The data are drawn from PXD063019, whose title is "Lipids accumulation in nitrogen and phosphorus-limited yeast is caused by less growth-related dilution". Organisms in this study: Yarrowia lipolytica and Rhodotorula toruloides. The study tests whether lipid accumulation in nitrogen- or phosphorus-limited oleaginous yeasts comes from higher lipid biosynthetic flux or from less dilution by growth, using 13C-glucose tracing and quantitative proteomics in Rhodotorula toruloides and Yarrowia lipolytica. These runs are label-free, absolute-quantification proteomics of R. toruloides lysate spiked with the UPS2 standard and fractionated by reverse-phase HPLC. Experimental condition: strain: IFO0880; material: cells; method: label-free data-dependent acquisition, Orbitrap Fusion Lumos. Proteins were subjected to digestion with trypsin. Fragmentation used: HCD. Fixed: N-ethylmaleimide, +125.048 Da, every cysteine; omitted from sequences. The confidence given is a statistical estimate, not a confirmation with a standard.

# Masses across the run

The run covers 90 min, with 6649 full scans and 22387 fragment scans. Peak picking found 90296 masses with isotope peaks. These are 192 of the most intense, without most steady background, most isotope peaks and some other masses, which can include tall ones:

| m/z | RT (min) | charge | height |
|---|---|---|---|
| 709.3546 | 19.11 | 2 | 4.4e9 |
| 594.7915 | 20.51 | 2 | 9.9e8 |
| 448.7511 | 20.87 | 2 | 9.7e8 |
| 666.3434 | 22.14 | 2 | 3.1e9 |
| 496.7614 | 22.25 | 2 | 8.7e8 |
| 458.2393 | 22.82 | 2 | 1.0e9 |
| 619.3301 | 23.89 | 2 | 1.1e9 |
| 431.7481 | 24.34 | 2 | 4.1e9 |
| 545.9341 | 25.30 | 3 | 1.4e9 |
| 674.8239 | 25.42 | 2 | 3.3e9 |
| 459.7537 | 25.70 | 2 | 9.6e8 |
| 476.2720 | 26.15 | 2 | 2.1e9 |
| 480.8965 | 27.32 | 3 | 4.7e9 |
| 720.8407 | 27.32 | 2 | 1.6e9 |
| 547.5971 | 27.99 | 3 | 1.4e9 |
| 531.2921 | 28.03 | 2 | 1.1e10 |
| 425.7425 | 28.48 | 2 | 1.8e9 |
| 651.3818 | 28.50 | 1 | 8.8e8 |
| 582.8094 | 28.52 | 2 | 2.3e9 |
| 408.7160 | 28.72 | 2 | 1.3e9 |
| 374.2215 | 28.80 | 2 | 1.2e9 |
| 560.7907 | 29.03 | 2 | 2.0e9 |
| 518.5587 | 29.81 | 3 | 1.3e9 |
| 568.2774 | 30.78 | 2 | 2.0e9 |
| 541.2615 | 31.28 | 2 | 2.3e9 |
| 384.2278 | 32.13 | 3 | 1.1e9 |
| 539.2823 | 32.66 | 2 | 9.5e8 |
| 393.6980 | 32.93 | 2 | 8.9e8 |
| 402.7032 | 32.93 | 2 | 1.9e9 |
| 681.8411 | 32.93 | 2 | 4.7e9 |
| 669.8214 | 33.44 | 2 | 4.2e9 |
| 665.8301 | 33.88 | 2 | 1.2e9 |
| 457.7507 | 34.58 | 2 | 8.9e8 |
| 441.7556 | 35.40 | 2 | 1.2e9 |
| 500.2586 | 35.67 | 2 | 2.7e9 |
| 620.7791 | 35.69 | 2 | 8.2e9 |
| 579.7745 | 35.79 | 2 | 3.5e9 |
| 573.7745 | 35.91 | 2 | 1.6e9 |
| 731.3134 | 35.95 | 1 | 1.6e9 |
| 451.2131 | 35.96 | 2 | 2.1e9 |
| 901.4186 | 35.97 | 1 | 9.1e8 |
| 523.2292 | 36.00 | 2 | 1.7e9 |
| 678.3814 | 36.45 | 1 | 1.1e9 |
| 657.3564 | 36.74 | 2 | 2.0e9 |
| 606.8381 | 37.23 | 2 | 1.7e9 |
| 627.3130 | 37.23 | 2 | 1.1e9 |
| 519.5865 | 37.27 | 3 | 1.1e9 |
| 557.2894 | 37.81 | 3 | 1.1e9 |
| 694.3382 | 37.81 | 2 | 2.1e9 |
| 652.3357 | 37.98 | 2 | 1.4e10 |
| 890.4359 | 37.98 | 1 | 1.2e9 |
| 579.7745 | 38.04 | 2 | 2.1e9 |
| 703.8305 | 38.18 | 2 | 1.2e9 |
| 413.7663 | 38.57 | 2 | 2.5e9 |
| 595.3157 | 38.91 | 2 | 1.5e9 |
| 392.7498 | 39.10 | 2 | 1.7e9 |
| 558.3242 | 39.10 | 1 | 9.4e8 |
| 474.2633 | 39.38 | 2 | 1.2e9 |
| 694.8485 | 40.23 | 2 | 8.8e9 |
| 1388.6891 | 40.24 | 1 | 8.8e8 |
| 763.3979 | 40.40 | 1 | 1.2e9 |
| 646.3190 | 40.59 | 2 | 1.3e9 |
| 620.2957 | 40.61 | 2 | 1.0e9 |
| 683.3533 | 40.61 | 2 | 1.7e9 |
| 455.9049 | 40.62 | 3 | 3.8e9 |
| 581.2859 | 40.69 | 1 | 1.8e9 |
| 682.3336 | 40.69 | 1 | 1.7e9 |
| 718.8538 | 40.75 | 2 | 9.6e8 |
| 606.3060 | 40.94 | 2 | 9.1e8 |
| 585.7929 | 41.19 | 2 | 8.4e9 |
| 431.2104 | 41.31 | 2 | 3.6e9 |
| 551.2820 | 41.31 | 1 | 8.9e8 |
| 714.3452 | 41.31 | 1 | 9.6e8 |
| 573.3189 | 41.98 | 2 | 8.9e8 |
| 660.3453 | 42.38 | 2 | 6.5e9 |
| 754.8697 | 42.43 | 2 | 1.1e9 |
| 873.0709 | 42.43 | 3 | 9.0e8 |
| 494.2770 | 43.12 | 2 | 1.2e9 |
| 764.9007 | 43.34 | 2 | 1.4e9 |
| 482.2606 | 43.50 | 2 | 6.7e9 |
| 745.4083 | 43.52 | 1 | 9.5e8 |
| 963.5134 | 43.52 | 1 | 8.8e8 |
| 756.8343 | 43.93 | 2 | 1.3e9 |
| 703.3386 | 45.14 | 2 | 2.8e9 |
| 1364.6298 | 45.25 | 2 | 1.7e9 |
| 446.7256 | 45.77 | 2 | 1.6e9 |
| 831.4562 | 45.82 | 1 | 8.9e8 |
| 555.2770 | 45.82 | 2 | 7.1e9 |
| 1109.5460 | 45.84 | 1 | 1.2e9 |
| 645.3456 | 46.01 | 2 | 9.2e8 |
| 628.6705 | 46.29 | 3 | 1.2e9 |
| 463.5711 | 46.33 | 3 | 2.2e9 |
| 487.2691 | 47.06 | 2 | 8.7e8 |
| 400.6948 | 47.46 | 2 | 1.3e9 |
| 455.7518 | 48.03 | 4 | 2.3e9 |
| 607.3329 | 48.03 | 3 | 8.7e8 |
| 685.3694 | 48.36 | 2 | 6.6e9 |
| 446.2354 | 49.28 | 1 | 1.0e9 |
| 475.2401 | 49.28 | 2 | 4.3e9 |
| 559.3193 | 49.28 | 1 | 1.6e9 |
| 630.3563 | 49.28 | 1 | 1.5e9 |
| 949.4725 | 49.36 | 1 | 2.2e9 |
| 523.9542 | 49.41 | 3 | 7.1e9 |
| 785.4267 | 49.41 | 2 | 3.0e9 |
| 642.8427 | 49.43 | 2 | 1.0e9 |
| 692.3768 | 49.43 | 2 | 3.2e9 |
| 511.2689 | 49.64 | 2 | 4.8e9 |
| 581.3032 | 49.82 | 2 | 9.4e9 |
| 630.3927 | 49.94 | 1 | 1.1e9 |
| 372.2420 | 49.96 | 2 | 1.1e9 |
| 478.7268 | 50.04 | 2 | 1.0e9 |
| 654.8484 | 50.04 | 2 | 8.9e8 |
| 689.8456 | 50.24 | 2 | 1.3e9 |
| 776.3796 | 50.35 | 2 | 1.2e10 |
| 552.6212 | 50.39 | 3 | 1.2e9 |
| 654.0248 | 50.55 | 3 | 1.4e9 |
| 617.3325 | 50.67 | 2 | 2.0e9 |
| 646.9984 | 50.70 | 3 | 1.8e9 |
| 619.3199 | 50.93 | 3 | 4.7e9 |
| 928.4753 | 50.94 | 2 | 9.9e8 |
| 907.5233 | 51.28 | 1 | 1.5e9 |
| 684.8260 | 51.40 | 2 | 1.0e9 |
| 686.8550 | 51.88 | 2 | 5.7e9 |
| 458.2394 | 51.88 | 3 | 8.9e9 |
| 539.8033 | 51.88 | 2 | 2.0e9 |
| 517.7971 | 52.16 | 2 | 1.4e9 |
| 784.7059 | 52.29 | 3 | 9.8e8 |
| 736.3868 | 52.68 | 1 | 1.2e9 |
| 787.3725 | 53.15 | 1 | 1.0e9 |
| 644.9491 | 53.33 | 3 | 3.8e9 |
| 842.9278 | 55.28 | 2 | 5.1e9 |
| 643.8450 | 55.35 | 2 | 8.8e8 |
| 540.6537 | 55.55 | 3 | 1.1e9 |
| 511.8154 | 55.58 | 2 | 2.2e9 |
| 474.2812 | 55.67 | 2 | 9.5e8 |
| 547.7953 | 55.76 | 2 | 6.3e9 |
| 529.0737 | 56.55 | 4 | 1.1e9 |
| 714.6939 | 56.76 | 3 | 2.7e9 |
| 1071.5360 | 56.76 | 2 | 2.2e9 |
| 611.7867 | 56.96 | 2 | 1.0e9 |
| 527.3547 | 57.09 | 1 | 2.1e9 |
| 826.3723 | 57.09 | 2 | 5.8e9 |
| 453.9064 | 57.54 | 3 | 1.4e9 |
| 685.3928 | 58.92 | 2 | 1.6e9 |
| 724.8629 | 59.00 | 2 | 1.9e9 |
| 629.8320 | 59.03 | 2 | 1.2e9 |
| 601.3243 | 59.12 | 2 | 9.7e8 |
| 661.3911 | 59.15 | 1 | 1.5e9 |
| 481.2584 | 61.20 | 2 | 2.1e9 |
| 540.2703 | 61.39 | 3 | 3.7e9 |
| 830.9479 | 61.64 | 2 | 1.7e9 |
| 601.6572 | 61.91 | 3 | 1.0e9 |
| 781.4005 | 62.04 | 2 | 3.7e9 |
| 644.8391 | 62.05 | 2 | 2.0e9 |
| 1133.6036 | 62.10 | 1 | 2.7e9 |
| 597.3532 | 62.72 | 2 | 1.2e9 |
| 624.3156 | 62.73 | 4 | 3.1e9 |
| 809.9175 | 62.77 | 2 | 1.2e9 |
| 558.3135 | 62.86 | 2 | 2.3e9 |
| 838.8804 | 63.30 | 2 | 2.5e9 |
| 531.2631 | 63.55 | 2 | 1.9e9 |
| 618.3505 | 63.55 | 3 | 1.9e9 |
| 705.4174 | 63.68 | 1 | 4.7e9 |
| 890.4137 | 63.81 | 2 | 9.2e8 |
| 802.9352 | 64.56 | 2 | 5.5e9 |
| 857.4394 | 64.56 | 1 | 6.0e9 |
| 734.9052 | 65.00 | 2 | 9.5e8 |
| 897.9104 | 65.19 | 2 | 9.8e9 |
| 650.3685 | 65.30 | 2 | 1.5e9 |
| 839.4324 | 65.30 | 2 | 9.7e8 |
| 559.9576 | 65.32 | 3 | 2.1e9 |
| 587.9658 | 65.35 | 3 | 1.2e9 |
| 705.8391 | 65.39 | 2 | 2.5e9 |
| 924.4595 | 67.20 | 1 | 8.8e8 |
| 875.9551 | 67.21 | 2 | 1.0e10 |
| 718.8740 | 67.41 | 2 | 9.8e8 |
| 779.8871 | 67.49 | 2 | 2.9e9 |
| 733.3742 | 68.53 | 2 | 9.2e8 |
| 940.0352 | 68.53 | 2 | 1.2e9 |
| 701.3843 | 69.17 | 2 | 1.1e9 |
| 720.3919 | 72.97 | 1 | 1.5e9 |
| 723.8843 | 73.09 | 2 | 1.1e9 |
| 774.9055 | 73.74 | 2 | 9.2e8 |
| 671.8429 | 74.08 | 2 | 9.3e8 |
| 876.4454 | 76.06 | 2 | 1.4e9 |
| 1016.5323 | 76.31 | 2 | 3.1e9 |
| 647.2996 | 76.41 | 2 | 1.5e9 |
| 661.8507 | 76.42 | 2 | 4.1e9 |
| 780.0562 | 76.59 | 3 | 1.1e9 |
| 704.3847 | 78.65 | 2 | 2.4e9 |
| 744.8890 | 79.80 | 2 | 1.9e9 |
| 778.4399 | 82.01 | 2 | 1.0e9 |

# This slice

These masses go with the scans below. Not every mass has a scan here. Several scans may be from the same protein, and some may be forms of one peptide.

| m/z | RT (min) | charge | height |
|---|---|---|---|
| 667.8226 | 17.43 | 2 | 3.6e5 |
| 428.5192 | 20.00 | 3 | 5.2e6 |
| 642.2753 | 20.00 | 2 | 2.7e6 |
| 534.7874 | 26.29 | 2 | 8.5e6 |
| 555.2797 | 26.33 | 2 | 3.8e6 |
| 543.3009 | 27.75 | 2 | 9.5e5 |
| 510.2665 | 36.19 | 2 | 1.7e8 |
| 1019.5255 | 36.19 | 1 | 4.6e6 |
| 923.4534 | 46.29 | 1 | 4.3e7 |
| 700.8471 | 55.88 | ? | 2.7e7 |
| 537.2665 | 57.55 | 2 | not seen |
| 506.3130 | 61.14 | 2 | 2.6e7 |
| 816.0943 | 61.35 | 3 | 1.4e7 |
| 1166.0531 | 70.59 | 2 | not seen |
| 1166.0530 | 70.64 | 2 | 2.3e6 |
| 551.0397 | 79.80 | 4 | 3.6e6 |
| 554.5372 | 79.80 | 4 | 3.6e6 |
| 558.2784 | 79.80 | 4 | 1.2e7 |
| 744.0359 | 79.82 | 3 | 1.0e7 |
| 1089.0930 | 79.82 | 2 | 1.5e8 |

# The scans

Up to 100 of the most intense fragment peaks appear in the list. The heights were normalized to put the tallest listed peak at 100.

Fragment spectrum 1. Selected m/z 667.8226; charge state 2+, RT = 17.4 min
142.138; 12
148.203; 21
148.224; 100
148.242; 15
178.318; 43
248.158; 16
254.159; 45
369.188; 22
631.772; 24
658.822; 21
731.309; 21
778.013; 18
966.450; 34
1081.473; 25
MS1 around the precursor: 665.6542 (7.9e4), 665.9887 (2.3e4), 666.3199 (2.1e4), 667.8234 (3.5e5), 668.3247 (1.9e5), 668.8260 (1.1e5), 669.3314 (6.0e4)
What each peak is:
248.16 → y2 +TK
966.45 → y10
1081.47 → y11 +D
254.16 → b2 +RP
369.19 → b3 +D
731.31 → b7
Plausible peptides:
- RPDGSSMPSTATK | 90%

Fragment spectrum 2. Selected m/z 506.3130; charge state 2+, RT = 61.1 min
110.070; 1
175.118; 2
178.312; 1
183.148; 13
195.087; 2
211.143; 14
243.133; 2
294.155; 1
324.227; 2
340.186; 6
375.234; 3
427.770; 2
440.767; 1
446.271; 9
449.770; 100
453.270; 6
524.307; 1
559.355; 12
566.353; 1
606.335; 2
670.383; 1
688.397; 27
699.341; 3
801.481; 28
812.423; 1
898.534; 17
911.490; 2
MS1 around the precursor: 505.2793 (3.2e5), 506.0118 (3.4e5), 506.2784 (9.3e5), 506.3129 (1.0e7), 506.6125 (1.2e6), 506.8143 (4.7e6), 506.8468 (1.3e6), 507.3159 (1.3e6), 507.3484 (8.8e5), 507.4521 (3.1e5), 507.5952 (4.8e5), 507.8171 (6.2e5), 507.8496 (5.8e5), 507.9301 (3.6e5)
What each peak is:
175.12 → y1 +R
375.23 → y3 +VT
446.27 → y4 +A
559.36 → y5 +L
688.40 → y6 +E
801.48 → y7 +L
898.53 → y8 +P
449.77 → y8²⁺
211.14 → b2 +IP
324.23 → b3 +L
453.27 → b4 +E
566.35 → b5 +L
670.38 → y6-H2O
440.77 → y8-H2O²⁺
183.15 → a2
243.13 → internal LE
340.19 → internal PLE
524.31 → internal PLELA
Plausible peptides:
- IPLELAVTR | 99%
Another precursor seems to contribute: GHVNVVVIGHVDSGK/3 at m/z 506.28, with b2 195.09, b3 294.16, b6 606.34, y7 699.34, y8 812.42, y9 911.49

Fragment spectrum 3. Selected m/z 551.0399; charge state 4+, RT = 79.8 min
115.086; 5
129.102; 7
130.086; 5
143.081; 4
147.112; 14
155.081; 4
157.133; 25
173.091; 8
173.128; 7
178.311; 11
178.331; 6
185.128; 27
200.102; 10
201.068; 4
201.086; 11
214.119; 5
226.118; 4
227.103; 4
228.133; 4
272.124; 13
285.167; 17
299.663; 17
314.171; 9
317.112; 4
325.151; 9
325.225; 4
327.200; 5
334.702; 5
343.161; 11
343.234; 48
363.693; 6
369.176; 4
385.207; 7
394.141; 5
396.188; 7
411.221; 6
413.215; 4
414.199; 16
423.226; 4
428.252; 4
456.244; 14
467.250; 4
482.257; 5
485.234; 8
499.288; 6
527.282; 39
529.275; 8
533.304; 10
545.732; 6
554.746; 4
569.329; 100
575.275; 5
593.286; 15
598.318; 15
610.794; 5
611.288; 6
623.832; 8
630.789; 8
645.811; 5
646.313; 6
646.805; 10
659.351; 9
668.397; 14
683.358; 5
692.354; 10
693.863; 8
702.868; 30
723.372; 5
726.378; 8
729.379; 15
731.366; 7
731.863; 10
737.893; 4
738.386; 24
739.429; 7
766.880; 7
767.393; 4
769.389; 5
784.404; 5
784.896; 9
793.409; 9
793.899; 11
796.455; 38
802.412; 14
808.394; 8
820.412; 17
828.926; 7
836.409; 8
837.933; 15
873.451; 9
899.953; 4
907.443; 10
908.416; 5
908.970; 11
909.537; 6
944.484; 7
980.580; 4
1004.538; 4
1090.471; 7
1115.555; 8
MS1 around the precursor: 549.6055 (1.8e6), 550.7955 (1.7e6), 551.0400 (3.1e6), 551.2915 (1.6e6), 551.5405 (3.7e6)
What each peak is:
147.11 → y1 +K
343.23 → y3 +PV
569.33 → y5 +PE
285.17 → y5²⁺
668.40 → y6 +V
334.70 → y6²⁺
739.43 → y7 +A
796.46 → y8 +G
909.54 → y9 +L
980.58 → y10 +A
623.83 → y12²⁺ +LE[+23.9581]
659.35 → y13²⁺ +A
702.87 → y14²⁺ +S
738.39 → y15²⁺ +A
802.41 → y16²⁺ +Q
837.93 → y17²⁺ +A
873.45 → y18²⁺ +A
908.97 → y19²⁺ +A
944.48 → y20²⁺ +A
185.13 → b2 +IA
314.17 → b3 +E
385.21 → b4 +A
456.24 → b5 +A
527.28 → b6 +A
598.32 → b7 +A
726.38 → b8 +Q
129.10 → y1-H2O
130.09 → y1-NH3
325.23 → y3-H2O
1115.56 → y11-H2O
693.86 → y14-H2O²⁺
729.38 → y15-H2O²⁺
793.41 → y16-H2O²⁺
793.90 → y16-NH3²⁺
828.93 → y17-H2O²⁺
157.13 → a2
428.25 → a5
499.29 → a6
115.09 → internal AA-CO
143.08 → internal AA
173.09 → internal AE-CO
200.10 → internal AQ
201.09 → internal AE
214.12 → internal AAA
227.10 → internal PE
228.13 → internal GAV
272.12 → internal AEA
343.16 → internal AEAA
423.23 → internal VPEP
Plausible peptides:
- IAEAAAAQASALEALGAVPEPVK, carrying an aluminium ion in place of three protons (+23.958 Da) at an undetermined site | 90%

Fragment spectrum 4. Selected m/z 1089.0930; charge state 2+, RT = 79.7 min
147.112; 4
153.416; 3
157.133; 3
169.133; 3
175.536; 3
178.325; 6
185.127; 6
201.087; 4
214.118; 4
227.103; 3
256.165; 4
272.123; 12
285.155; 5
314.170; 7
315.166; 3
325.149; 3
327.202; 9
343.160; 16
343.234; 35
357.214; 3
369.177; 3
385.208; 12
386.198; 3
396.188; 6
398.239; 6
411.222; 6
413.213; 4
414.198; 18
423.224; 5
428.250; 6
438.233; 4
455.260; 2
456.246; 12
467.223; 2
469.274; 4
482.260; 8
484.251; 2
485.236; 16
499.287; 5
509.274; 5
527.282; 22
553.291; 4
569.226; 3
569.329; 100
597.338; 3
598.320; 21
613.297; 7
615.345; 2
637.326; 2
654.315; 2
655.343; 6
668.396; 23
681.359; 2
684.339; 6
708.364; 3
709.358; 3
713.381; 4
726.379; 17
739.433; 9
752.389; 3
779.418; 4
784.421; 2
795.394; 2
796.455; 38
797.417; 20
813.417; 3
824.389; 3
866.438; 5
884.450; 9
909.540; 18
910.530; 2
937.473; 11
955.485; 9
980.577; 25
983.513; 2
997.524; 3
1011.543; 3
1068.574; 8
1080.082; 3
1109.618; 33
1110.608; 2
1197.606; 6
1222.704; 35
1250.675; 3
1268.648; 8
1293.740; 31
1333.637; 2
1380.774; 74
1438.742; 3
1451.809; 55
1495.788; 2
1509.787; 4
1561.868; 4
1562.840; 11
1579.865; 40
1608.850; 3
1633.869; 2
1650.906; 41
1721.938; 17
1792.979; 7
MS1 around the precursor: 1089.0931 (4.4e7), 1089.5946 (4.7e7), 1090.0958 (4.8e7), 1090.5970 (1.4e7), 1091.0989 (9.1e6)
Relative to scan 3, this peptide measures about 23.96 Da lighter. Recurring here: scan 3's y1, y3, y5, y6, y7, y8, y9 and y10.
What each peak is:
147.11 → y1 +K
343.23 → y3 +PV
569.33 → y5 +PE
668.40 → y6 +V
739.43 → y7 +A
796.46 → y8 +G
909.54 → y9 +L
980.58 → y10 +A
1109.62 → y11 +E
1222.70 → y12 +L
1293.74 → y13 +A
1380.77 → y14 +S
1451.81 → y15 +A
1579.87 → y16 +Q
1650.91 → y17 +A
1721.94 → y18 +A
1792.98 → y19 +A
185.13 → b2 +IA
314.17 → b3 +E
385.21 → b4 +A
456.25 → b5 +A
527.28 → b6 +A
598.32 → b7 +A
726.38 → b8 +Q
797.42 → b9 +A
884.45 → b10 +S
955.49 → b11 +A
1068.57 → b12 +L
1197.61 → b13 +E
1268.65 → b14 +A
1438.74 → b16 +LG
1509.79 → b17 +A
1608.85 → b18 +V
1561.87 → y16-H2O
1562.84 → y16-NH3
1633.87 → y17-NH3
438.23 → b5-H2O
509.27 → b6-H2O
708.36 → b8-H2O
709.36 → b8-NH3
866.44 → b10-H2O
937.47 → b11-H2O
157.13 → a2
357.21 → a4
428.25 → a5
499.29 → a6
1080.08 → parent-H2O²⁺
201.09 → internal AE
214.12 → internal AAA
227.10 → internal PE
272.12 → internal AEA
285.16 → internal AAAA
343.16 → internal AEAA
423.22 → internal VPEP
Plausible peptides:
- IAEAAAAQASALEALGAVPEPVK | 99%

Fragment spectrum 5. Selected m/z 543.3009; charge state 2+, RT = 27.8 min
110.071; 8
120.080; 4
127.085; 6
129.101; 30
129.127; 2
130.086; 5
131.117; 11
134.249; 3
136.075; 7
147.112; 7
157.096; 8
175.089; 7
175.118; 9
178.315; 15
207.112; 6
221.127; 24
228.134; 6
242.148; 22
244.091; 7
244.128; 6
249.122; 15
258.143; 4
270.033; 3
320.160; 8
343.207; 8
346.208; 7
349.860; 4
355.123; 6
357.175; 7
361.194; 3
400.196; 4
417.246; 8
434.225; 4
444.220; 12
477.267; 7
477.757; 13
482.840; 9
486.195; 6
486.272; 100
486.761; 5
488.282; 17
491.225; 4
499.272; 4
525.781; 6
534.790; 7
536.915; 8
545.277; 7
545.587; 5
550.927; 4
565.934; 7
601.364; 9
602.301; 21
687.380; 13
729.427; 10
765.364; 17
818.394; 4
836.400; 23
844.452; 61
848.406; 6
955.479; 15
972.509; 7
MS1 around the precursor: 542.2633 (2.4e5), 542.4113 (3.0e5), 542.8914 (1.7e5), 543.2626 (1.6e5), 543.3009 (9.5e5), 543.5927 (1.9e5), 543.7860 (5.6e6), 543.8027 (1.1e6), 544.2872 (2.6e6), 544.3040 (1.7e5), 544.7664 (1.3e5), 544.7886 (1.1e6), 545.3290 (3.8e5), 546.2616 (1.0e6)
What each peak is:
147.11 → y1 +K
346.21 → y3 +AQ
417.25 → y4 +A
488.28 → y5 +A
601.36 → y6 +L
729.43 → y7 +Q
844.45 → y8 +D
972.51 → y9 +Q
486.76 → y9²⁺
242.15 → b2 +IQ
357.18 → b3 +D
129.10 → y1-H2O
130.09 → y1-NH3
258.14 → y2-NH3
955.48 → y9-NH3
477.76 → y9-H2O²⁺
534.79 → parent-NH3²⁺
Plausible peptides:
- IQDQLAAAQK | 99%

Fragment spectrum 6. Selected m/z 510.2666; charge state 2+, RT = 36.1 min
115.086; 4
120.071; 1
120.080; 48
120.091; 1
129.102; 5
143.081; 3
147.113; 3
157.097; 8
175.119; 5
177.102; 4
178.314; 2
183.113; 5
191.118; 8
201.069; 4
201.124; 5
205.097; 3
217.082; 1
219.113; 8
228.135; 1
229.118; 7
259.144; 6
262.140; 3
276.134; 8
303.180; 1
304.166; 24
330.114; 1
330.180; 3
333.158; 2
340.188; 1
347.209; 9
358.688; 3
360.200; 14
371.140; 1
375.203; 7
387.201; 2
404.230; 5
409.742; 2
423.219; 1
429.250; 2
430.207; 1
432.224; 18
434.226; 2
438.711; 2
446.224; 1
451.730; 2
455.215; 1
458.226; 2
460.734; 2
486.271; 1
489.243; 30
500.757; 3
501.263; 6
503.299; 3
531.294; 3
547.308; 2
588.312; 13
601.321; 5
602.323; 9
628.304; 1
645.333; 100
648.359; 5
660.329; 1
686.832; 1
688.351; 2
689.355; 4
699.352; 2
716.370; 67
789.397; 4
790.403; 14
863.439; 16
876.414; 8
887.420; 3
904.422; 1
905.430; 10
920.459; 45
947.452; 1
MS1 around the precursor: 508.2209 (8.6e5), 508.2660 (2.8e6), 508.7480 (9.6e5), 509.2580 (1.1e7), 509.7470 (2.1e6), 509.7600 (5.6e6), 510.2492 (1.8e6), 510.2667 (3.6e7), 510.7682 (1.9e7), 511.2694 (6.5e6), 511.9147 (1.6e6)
What each peak is:
175.12 → y1 +R
303.18 → y2 +Q
360.20 → y3 +G
489.24 → y4 +E
588.31 → y5 +V
645.33 → y6 +G
716.37 → y7 +A
358.69 → y7²⁺
863.44 → y8 +F
920.46 → y9 +G
460.73 → y9²⁺
157.10 → b2 +VG
304.17 → b3 +F
375.20 → b4 +A
432.22 → b5 +G
531.29 → b6 +V
628.30 → y6-NH3
423.22 → y8-H2O²⁺
451.73 → y9-H2O²⁺
699.35 → b8-H2O
129.10 → a2
347.21 → a4
404.23 → a5
503.30 → a6
501.26 → parent-H2O²⁺
177.10 → internal GF-CO
191.12 → internal FA-CO
205.10 → internal GF
219.11 → internal FA
228.14 → internal AGV
276.13 → internal GFA
333.16 → internal GFAG
120.08 → immonium F
Plausible peptides:
- VGFAGVEGQR | 99%
Another precursor seems to contribute: LDTSPLEDK/2 at m/z 509.26, with y1 147.11, b2 229.12, y2 262.14, y5 601.32, y6 688.35, y7 789.40, y8 904.42

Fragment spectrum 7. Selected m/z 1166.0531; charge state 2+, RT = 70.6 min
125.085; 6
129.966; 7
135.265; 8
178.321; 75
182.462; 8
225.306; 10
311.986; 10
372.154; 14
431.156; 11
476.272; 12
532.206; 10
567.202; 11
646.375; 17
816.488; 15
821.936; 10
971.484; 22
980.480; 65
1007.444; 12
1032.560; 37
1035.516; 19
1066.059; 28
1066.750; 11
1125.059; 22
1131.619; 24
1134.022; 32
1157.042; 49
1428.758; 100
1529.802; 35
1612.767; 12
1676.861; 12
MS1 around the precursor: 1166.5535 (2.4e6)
What each peak is:
476.27 → y4
646.38 → y6 +GL
816.49 → y8 +GL
1032.56 → y10 +SE
1131.62 → y11 +V
1428.76 → y14 +PAE
1529.80 → y15 +T
1676.86 → y16 +M[+15.9949]
980.48 → y19²⁺ +PDA
372.15 → b3 +QDQ
971.48 → y19-H2O²⁺
1035.52 → y20-H2O²⁺
567.20 → b5-NH3
1007.44 → b10-CH4SO
1157.04 → parent-H2O²⁺
532.21 → internal PDAM[+15.9949]T
Plausible peptides:
- QDQPDAM[+15.9949]TPAEVSEGLGLDTLK | 90%

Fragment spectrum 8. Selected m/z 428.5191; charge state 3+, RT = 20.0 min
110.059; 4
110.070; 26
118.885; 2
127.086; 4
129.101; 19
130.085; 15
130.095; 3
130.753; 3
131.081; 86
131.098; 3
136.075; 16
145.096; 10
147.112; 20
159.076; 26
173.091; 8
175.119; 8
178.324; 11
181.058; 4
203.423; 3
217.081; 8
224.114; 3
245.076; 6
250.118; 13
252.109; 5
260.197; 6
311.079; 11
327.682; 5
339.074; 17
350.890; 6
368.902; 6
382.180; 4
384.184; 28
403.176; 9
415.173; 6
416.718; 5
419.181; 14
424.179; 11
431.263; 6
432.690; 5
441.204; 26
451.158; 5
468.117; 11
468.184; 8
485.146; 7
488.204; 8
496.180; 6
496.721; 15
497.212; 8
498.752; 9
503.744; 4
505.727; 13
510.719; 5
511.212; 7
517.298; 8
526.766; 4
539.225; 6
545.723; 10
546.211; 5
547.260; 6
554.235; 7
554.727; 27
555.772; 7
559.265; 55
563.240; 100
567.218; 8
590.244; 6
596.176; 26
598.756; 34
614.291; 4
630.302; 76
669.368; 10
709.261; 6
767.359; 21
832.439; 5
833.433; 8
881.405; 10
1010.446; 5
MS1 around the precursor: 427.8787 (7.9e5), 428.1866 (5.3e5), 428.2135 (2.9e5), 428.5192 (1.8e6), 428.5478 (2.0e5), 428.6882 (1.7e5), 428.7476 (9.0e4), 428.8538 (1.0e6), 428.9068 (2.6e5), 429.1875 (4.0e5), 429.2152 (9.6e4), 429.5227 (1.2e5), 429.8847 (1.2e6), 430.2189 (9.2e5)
What each peak is:
175.12 → y1 +R
403.18 → y2 +C
559.27 → y4 +GV
630.30 → y5 +A
767.36 → y6 +H
384.18 → y6²⁺
881.41 → y7 +N
441.20 → y7²⁺
1010.45 → y8 +E
505.73 → y8²⁺
563.24 → y9²⁺ +D
598.76 → y10²⁺ +A
159.08 → b2 +SA
432.69 → y7-NH3²⁺
496.72 → y8-H2O²⁺
497.21 → y8-NH3²⁺
554.24 → y9-H2O²⁺
554.73 → y9-NH3²⁺
590.24 → y10-NH3²⁺
546.21 → b10-H2O²⁺
131.08 → a2
217.08 → internal DE-CO
224.11 → internal NH-CO
245.08 → internal DE
252.11 → internal NH
496.18 → internal DENH
110.07 → immonium H
Plausible peptides:
- SADENHAGVCR | 99%

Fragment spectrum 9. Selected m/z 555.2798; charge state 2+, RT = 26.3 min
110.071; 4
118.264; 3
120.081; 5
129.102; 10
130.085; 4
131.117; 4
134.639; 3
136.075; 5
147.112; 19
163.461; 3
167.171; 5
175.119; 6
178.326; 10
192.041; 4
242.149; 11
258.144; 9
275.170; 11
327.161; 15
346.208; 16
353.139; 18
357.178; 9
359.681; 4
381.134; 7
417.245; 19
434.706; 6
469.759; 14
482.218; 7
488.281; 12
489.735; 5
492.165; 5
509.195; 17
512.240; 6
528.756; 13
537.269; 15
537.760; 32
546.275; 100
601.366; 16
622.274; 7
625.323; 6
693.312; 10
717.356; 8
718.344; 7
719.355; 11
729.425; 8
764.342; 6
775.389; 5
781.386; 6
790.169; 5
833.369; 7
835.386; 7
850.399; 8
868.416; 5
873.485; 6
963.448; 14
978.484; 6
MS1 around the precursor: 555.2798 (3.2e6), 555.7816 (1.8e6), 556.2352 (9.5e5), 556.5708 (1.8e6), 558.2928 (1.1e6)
Relative to scan 5, this peptide measures about 23.96 Da heavier. Recurring here: scan 5's b2, y1, y3, y4, y5, y6 and y7. Moved by the same mass: scan 5's b3 to 381.13, y8 to 868.42.
What each peak is:
147.11 → y1 +K
275.17 → y2 +Q
346.21 → y3 +A
417.25 → y4 +A
488.28 → y5 +A
601.37 → y6 +L
729.43 → y7 +Q
868.42 → y8 +D[+23.9581]
434.71 → y8²⁺
242.15 → b2 +IQ
381.13 → b3 +D[+23.9581]
509.20 → b4 +Q
622.27 → b5 +L
693.31 → b6 +A
764.34 → b7 +A
835.39 → b8 +A
963.45 → b9 +Q
129.10 → y1-H2O
130.09 → y1-NH3
258.14 → y2-NH3
850.40 → y8-H2O
489.74 → y9-H2O²⁺
492.17 → b4-NH3
353.14 → a3
546.28 → parent-H2O²⁺
Plausible peptides:
- IQDQLAAAQK + an aluminium ion in place of three protons (+23.958 Da) (site open) | 90%

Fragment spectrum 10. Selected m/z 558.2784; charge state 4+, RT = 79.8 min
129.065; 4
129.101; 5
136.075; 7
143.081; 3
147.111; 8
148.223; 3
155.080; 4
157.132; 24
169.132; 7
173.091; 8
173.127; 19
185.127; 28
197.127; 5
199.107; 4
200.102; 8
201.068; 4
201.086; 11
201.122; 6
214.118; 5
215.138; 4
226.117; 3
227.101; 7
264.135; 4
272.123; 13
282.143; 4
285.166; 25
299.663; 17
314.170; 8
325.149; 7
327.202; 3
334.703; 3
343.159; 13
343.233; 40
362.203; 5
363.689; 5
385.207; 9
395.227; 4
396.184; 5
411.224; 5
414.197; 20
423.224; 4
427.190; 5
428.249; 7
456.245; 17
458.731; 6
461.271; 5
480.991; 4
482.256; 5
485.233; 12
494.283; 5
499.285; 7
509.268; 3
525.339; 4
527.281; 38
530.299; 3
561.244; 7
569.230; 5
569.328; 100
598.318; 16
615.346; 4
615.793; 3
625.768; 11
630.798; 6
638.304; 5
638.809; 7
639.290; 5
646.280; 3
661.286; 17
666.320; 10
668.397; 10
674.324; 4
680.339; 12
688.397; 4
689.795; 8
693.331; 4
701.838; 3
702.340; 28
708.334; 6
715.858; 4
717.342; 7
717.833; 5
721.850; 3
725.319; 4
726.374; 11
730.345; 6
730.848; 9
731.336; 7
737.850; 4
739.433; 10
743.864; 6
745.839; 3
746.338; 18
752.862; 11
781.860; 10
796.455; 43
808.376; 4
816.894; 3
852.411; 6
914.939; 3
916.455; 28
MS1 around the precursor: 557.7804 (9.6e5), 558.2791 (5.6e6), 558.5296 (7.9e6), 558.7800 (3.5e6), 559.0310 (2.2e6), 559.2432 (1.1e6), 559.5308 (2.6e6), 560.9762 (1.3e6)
Relative to scan 4, this peptide measures about 52.91 Da heavier. The peaks in common include scan 4's b7, b8, y1, y3, y5, y6, y7 and y8.
What each peak is:
147.11 → y1 +K
343.23 → y3 +PV
569.33 → y5 +PE
285.17 → y5²⁺
668.40 → y6 +V
334.70 → y6²⁺
739.43 → y7 +A
796.46 → y8 +G
638.30 → y12²⁺
717.34 → y14²⁺ +SA
752.86 → y15²⁺ +A
816.89 → y16²⁺ +Q
852.41 → y17²⁺ +A
185.13 → b2 +IA
314.17 → b3 +E
385.21 → b4 +A
456.25 → b5 +A
527.28 → b6 +A
598.32 → b7 +A
726.37 → b8 +Q
129.10 → y1-H2O
708.33 → y14-H2O²⁺
743.86 → y15-H2O²⁺
808.38 → y16-NH3²⁺
914.94 → y19-NH3²⁺
509.27 → b6-H2O
157.13 → a2
428.25 → a5
499.29 → a6
129.07 → internal GA
143.08 → internal AA
169.13 → internal VP-CO
173.09 → internal AE-CO
197.13 → internal VP
199.11 → internal PE-CO
200.10 → internal AQ
201.09 → internal AE
214.12 → internal AAA
227.10 → internal PE
272.12 → internal AEA
343.16 → internal AEAA
423.22 → internal VPEP
638.81 → y12²⁺ 13C
Plausible peptides:
- IAEAAAAQASALEALGAVPEPVK and an iron(III) ion in place of three protons (+52.911 Da), position not fixed by the fragments | 90%

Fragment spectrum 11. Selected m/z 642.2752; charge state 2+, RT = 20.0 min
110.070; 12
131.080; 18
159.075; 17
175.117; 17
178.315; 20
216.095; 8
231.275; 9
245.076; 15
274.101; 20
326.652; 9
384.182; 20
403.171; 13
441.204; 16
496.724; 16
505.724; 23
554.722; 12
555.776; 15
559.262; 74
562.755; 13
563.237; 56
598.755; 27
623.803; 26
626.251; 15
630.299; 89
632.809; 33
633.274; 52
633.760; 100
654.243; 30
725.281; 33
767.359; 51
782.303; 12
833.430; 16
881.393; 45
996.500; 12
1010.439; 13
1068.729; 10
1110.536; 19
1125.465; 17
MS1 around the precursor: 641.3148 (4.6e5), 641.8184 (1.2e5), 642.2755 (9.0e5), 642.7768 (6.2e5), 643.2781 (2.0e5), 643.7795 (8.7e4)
The same neutral mass as scan 8, at another charge and at about the same time. Recurring here: scan 8's y6, y6²⁺, y7, y7²⁺, y8, y8²⁺, y9²⁺ and y10²⁺.
What each peak is:
175.12 → y1 +R
403.17 → y2 +C
559.26 → y4 +GV
630.30 → y5 +A
767.36 → y6 +H
384.18 → y6²⁺
881.39 → y7 +N
441.20 → y7²⁺
1010.44 → y8 +E
505.72 → y8²⁺
1125.47 → y9 +D
563.24 → y9²⁺
598.76 → y10²⁺ +A
159.08 → b2 +SA
274.10 → b3 +D
654.24 → b6 +ENH
725.28 → b7 +A
782.30 → b8 +G
496.72 → y8-H2O²⁺
554.72 → y9-NH3²⁺
131.08 → a2
626.25 → a6
633.76 → parent-NH3²⁺
245.08 → internal DE
110.07 → immonium H
Plausible peptides:
- SADENHAGVCR | 99%

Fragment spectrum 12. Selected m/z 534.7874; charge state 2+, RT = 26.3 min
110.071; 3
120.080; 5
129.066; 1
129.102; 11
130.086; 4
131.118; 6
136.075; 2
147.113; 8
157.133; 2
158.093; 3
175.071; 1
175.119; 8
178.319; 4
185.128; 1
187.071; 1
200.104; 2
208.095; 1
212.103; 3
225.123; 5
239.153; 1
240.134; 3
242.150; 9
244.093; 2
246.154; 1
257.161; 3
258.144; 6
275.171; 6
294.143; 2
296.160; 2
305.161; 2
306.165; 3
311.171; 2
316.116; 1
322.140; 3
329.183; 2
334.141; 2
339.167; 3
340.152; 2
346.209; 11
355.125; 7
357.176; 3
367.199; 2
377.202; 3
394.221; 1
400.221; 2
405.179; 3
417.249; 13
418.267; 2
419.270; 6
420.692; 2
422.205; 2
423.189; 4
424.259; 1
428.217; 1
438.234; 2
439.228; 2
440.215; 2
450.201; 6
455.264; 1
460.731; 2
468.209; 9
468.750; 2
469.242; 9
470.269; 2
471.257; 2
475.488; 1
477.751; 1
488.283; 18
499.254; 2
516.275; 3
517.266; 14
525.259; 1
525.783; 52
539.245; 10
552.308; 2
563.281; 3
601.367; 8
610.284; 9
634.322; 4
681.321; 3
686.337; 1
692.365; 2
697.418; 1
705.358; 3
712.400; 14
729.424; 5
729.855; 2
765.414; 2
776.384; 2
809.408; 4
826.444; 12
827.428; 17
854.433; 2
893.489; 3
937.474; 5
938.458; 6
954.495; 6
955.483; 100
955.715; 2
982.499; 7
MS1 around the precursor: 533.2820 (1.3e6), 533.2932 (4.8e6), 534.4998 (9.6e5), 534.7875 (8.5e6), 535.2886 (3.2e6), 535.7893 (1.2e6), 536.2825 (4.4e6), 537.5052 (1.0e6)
Against scan 5, this peptide measures about 17.03 Da lighter. The peaks in common include scan 5's b2, b3, y1, y3, y4, y5 and y6. Moved by the same mass: that scan's y7 to 712.40, y8 to 827.43, y9 to 955.48.
What each peak is:
147.11 → y1 +K
275.17 → y2 +Q
346.21 → y3 +A
417.25 → y4 +A
488.28 → y5 +A
601.37 → y6 +L
712.40 → y7 +Q[-17.0265]
827.43 → y8 +D
955.48 → y9 +Q
242.15 → b2 +IQ
357.18 → b3 +D
468.21 → b4 +Q[-17.0265]
129.10 → y1-H2O
130.09 → y1-NH3
257.16 → y2-H2O
258.14 → y2-NH3
400.22 → y4-NH3
471.26 → y5-NH3
809.41 → y8-H2O
937.47 → y9-H2O
938.46 → y9-NH3
469.24 → y9-H2O²⁺
225.12 → b2-NH3
339.17 → b3-H2O
340.15 → b3-NH3
450.20 → b4-H2O
563.28 → b5-H2O
634.32 → b6-H2O
705.36 → b7-H2O
329.18 → a3
440.22 → a4
525.78 → parent-H2O²⁺
157.13 → internal LA-CO
185.13 → internal LA
200.10 → internal AQ
244.09 → internal QD
296.16 → internal Q[-17.0265]LA
355.13 → internal QDQ[-17.0265]
367.20 → internal Q[-17.0265]LAA
Plausible peptides:
- IQDQ[-17.0265]LAAAQK | 65%

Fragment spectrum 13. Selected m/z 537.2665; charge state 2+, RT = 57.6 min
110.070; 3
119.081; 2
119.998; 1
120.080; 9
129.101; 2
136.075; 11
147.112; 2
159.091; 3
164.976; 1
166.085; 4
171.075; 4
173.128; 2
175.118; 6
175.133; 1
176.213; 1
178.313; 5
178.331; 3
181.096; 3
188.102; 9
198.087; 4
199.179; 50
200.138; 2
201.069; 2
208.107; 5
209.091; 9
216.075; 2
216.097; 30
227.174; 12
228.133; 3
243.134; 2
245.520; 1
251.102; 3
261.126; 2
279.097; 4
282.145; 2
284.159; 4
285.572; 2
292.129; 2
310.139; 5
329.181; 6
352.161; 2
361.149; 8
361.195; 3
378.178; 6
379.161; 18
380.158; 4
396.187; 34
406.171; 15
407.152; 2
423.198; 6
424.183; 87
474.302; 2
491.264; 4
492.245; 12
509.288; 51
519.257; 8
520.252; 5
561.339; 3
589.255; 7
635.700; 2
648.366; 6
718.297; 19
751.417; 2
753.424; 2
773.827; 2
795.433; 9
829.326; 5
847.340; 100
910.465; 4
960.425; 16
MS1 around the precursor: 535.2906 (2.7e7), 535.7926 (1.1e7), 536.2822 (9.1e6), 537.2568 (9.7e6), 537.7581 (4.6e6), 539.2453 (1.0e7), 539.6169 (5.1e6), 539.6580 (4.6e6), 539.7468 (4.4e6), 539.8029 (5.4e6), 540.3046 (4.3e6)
What each peak is:
175.12 → y1 +R
474.30 → y4 +VIS
561.34 → y5 +S
648.37 → y6 +S
795.43 → y7 +F
910.47 → y8 +D
279.10 → b2 +YD
251.10 → a2
120.08 → immonium F
136.08 → immonium Y
Plausible peptides:
- YDFSSVISR | 90%

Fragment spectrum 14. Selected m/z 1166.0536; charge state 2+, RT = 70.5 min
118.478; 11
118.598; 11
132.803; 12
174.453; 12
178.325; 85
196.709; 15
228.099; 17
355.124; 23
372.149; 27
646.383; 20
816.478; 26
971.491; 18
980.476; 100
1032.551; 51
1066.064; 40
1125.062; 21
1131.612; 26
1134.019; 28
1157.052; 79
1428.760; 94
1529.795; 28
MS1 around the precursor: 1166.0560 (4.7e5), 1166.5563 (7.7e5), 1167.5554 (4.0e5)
The same precursor as scan 7 and at about the same time. Recurring here: that scan's b3, y8, y10, y11, y14, y15 and y19²⁺.
What each peak is:
816.48 → y8
1032.55 → y10 +SE
1131.61 → y11 +V
1428.76 → y14 +PAE
1529.80 → y15 +T
980.48 → y19²⁺
372.15 → b3 +QDQ
355.12 → b3-NH3
1157.05 → parent-H2O²⁺
Plausible peptides:
- QDQPDAM[+15.9949]TPAEVSEGLGLDTLK | 90%

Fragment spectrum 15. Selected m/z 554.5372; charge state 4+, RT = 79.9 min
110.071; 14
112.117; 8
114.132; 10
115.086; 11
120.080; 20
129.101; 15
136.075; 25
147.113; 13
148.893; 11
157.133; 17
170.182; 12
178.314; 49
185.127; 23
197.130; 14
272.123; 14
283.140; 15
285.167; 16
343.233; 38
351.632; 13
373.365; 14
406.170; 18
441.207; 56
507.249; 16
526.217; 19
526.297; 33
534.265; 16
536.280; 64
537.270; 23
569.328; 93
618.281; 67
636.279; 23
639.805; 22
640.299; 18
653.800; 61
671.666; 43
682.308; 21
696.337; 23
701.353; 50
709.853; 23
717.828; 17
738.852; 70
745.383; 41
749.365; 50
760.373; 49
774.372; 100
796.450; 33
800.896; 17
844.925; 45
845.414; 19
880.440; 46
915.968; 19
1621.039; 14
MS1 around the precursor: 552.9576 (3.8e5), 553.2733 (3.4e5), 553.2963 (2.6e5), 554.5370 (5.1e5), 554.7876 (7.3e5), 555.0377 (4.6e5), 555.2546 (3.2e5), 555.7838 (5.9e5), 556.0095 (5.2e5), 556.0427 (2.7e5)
What each peak is:
147.11 → y1 +K
343.23 → y3 +PV
569.33 → y5 +PE
285.17 → y5²⁺
796.45 → y8 +GAV
709.85 → y14²⁺
745.38 → y15²⁺ +A
844.93 → y17²⁺ +AQ
880.44 → y18²⁺ +A
915.97 → y19²⁺ +A
185.13 → b2 +IA
129.10 → y1-H2O
701.35 → y14-NH3²⁺
800.90 → y16-NH3²⁺
157.13 → a2
272.12 → internal AEA
Plausible peptides:
- IAEAAAAQASALEALGAVPEPVK and a calcium ion in place of two protons (+37.947 Da), position not fixed by the fragments | 40%

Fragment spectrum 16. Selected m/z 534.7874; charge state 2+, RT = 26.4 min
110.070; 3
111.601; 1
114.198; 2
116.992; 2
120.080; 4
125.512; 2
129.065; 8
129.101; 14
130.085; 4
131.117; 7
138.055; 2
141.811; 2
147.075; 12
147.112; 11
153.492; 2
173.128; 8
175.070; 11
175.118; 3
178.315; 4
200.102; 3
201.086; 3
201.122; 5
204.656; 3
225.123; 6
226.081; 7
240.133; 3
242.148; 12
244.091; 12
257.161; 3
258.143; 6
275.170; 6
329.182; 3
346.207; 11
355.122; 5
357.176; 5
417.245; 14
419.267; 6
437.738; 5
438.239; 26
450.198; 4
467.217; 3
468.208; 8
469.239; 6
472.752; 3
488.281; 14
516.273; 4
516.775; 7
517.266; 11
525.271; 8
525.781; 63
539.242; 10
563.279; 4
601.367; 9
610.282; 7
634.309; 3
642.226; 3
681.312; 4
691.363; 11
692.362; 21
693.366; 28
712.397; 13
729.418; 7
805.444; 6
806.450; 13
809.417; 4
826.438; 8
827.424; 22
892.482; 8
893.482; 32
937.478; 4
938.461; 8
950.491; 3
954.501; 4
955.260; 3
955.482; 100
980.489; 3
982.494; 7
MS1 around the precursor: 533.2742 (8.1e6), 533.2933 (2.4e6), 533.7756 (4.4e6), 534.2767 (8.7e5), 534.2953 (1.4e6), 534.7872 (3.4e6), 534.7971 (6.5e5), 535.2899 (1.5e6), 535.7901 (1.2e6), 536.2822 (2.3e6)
Compared with scan 5, the neutral mass is about 17.03 Da lighter. Shared peaks include scan 5's b2, b3, y1, y3, y4, y5 and y6. Moved by the same mass: scan 5's y7 to 712.40, y8 to 827.42, y9 to 955.48.
What each peak is:
147.11 → y1 +K
275.17 → y2 +Q
346.21 → y3 +A
417.25 → y4 +A
488.28 → y5 +A
601.37 → y6 +L
712.40 → y7 +Q[-17.0265]
827.42 → y8 +D
955.48 → y9 +Q
242.15 → b2 +IQ
357.18 → b3 +D
468.21 → b4 +Q[-17.0265]
129.10 → y1-H2O
130.09 → y1-NH3
257.16 → y2-H2O
258.14 → y2-NH3
809.42 → y8-H2O
937.48 → y9-H2O
938.46 → y9-NH3
469.24 → y9-H2O²⁺
225.12 → b2-NH3
450.20 → b4-H2O
563.28 → b5-H2O
329.18 → a3
525.78 → parent-H2O²⁺
200.10 → internal AQ
244.09 → internal QD
355.12 → internal QDQ[-17.0265]
Plausible peptides:
- IQDQ[-17.0265]LAAAQK | 75%

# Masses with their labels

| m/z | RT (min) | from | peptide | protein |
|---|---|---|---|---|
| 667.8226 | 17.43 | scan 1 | RPDGSSMPSTATK | Elongator complex protein 2 (A0A2T0A963) |
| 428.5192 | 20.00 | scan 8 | SADENHAGVCR | Elongator complex protein 2 (A0A2T0A963) |
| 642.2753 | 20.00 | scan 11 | SADENHAGVCR | Elongator complex protein 2 (A0A2T0A963) |
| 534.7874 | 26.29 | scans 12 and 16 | IQDQ[-17.0265]LAAAQK (uncertain) | Eukaryotic translation initiation factor 3 subunit L (A0A0K3CG87), if the peptide is right |
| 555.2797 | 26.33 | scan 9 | IQDQLAAAQK with an aluminium ion in place of three protons (+23.958 Da) (unlocalised) | Eukaryotic translation initiation factor 3 subunit L (A0A0K3CG87) |
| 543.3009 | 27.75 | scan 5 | IQDQLAAAQK | Eukaryotic translation initiation factor 3 subunit L (A0A0K3CG87) |
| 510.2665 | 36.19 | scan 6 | VGFAGVEGQR | Eukaryotic translation initiation factor 3 subunit L (A0A0K3CG87) |
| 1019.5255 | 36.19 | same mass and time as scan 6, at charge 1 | VGFAGVEGQR | Eukaryotic translation initiation factor 3 subunit L (A0A0K3CG87) |
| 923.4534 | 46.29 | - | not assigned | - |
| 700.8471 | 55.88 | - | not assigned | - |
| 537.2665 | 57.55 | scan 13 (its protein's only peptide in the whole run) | YDFSSVISR | RHTO0S18e02146g1_1 (A0A061BEX9) (rests on one peptide) |
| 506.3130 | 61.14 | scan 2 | IPLELAVTR | Elongator complex protein 2 (A0A2T0A963) |
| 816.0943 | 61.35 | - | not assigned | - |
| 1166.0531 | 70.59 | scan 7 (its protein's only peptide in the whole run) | QDQPDAM[+15.9949]TPAEVSEGLGLDTLK | ADP-ribosylation factor-like protein 1 (A0A511KIL9) (rests on one peptide) |
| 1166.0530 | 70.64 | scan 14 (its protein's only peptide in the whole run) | QDQPDAM[+15.9949]TPAEVSEGLGLDTLK | ADP-ribosylation factor-like protein 1 (A0A511KIL9) (rests on one peptide) |
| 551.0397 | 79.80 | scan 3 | IAEAAAAQASALEALGAVPEPVK with an aluminium ion in place of three protons (+23.958 Da) (unlocalised) | Eukaryotic translation initiation factor 3 subunit L (A0A0K3CG87) |
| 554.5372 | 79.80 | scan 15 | IAEAAAAQASALEALGAVPEPVK and a calcium ion in place of two protons (+37.947 Da), position not fixed by the fragments (only a guess) | Eukaryotic translation initiation factor 3 subunit L (A0A0K3CG87), if the peptide is right |
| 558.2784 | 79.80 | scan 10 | IAEAAAAQASALEALGAVPEPVK, carrying an iron(III) ion in place of three protons (+52.911 Da) at an undetermined site | Eukaryotic translation initiation factor 3 subunit L (A0A0K3CG87) |
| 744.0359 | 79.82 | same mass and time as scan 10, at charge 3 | IAEAAAAQASALEALGAVPEPVK plus an iron(III) ion in place of three protons (+52.911 Da), site not determined | Eukaryotic translation initiation factor 3 subunit L (A0A0K3CG87) |
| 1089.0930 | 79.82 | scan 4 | IAEAAAAQASALEALGAVPEPVK | Eukaryotic translation initiation factor 3 subunit L (A0A0K3CG87) |

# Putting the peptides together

- Scans 1, 2, 8 and 11: 3 peptides of Elongator complex protein 2 (AAT19DRAFT_14918, A0A2T0A963). These scans cover residues 50-60, 166-174 and 268-280 of its 860 residues.
- Scans 3, 4, 5, 6, 9 and 10: 3 peptides of Eukaryotic translation initiation factor 3 subunit L (FGENESH: predicted gene_7.194, A0A0K3CG87). These scans cover residues 40-62, 229-238 and 578-587 of its 2115 residues. Scans 12, 15 and 16 may belong here too.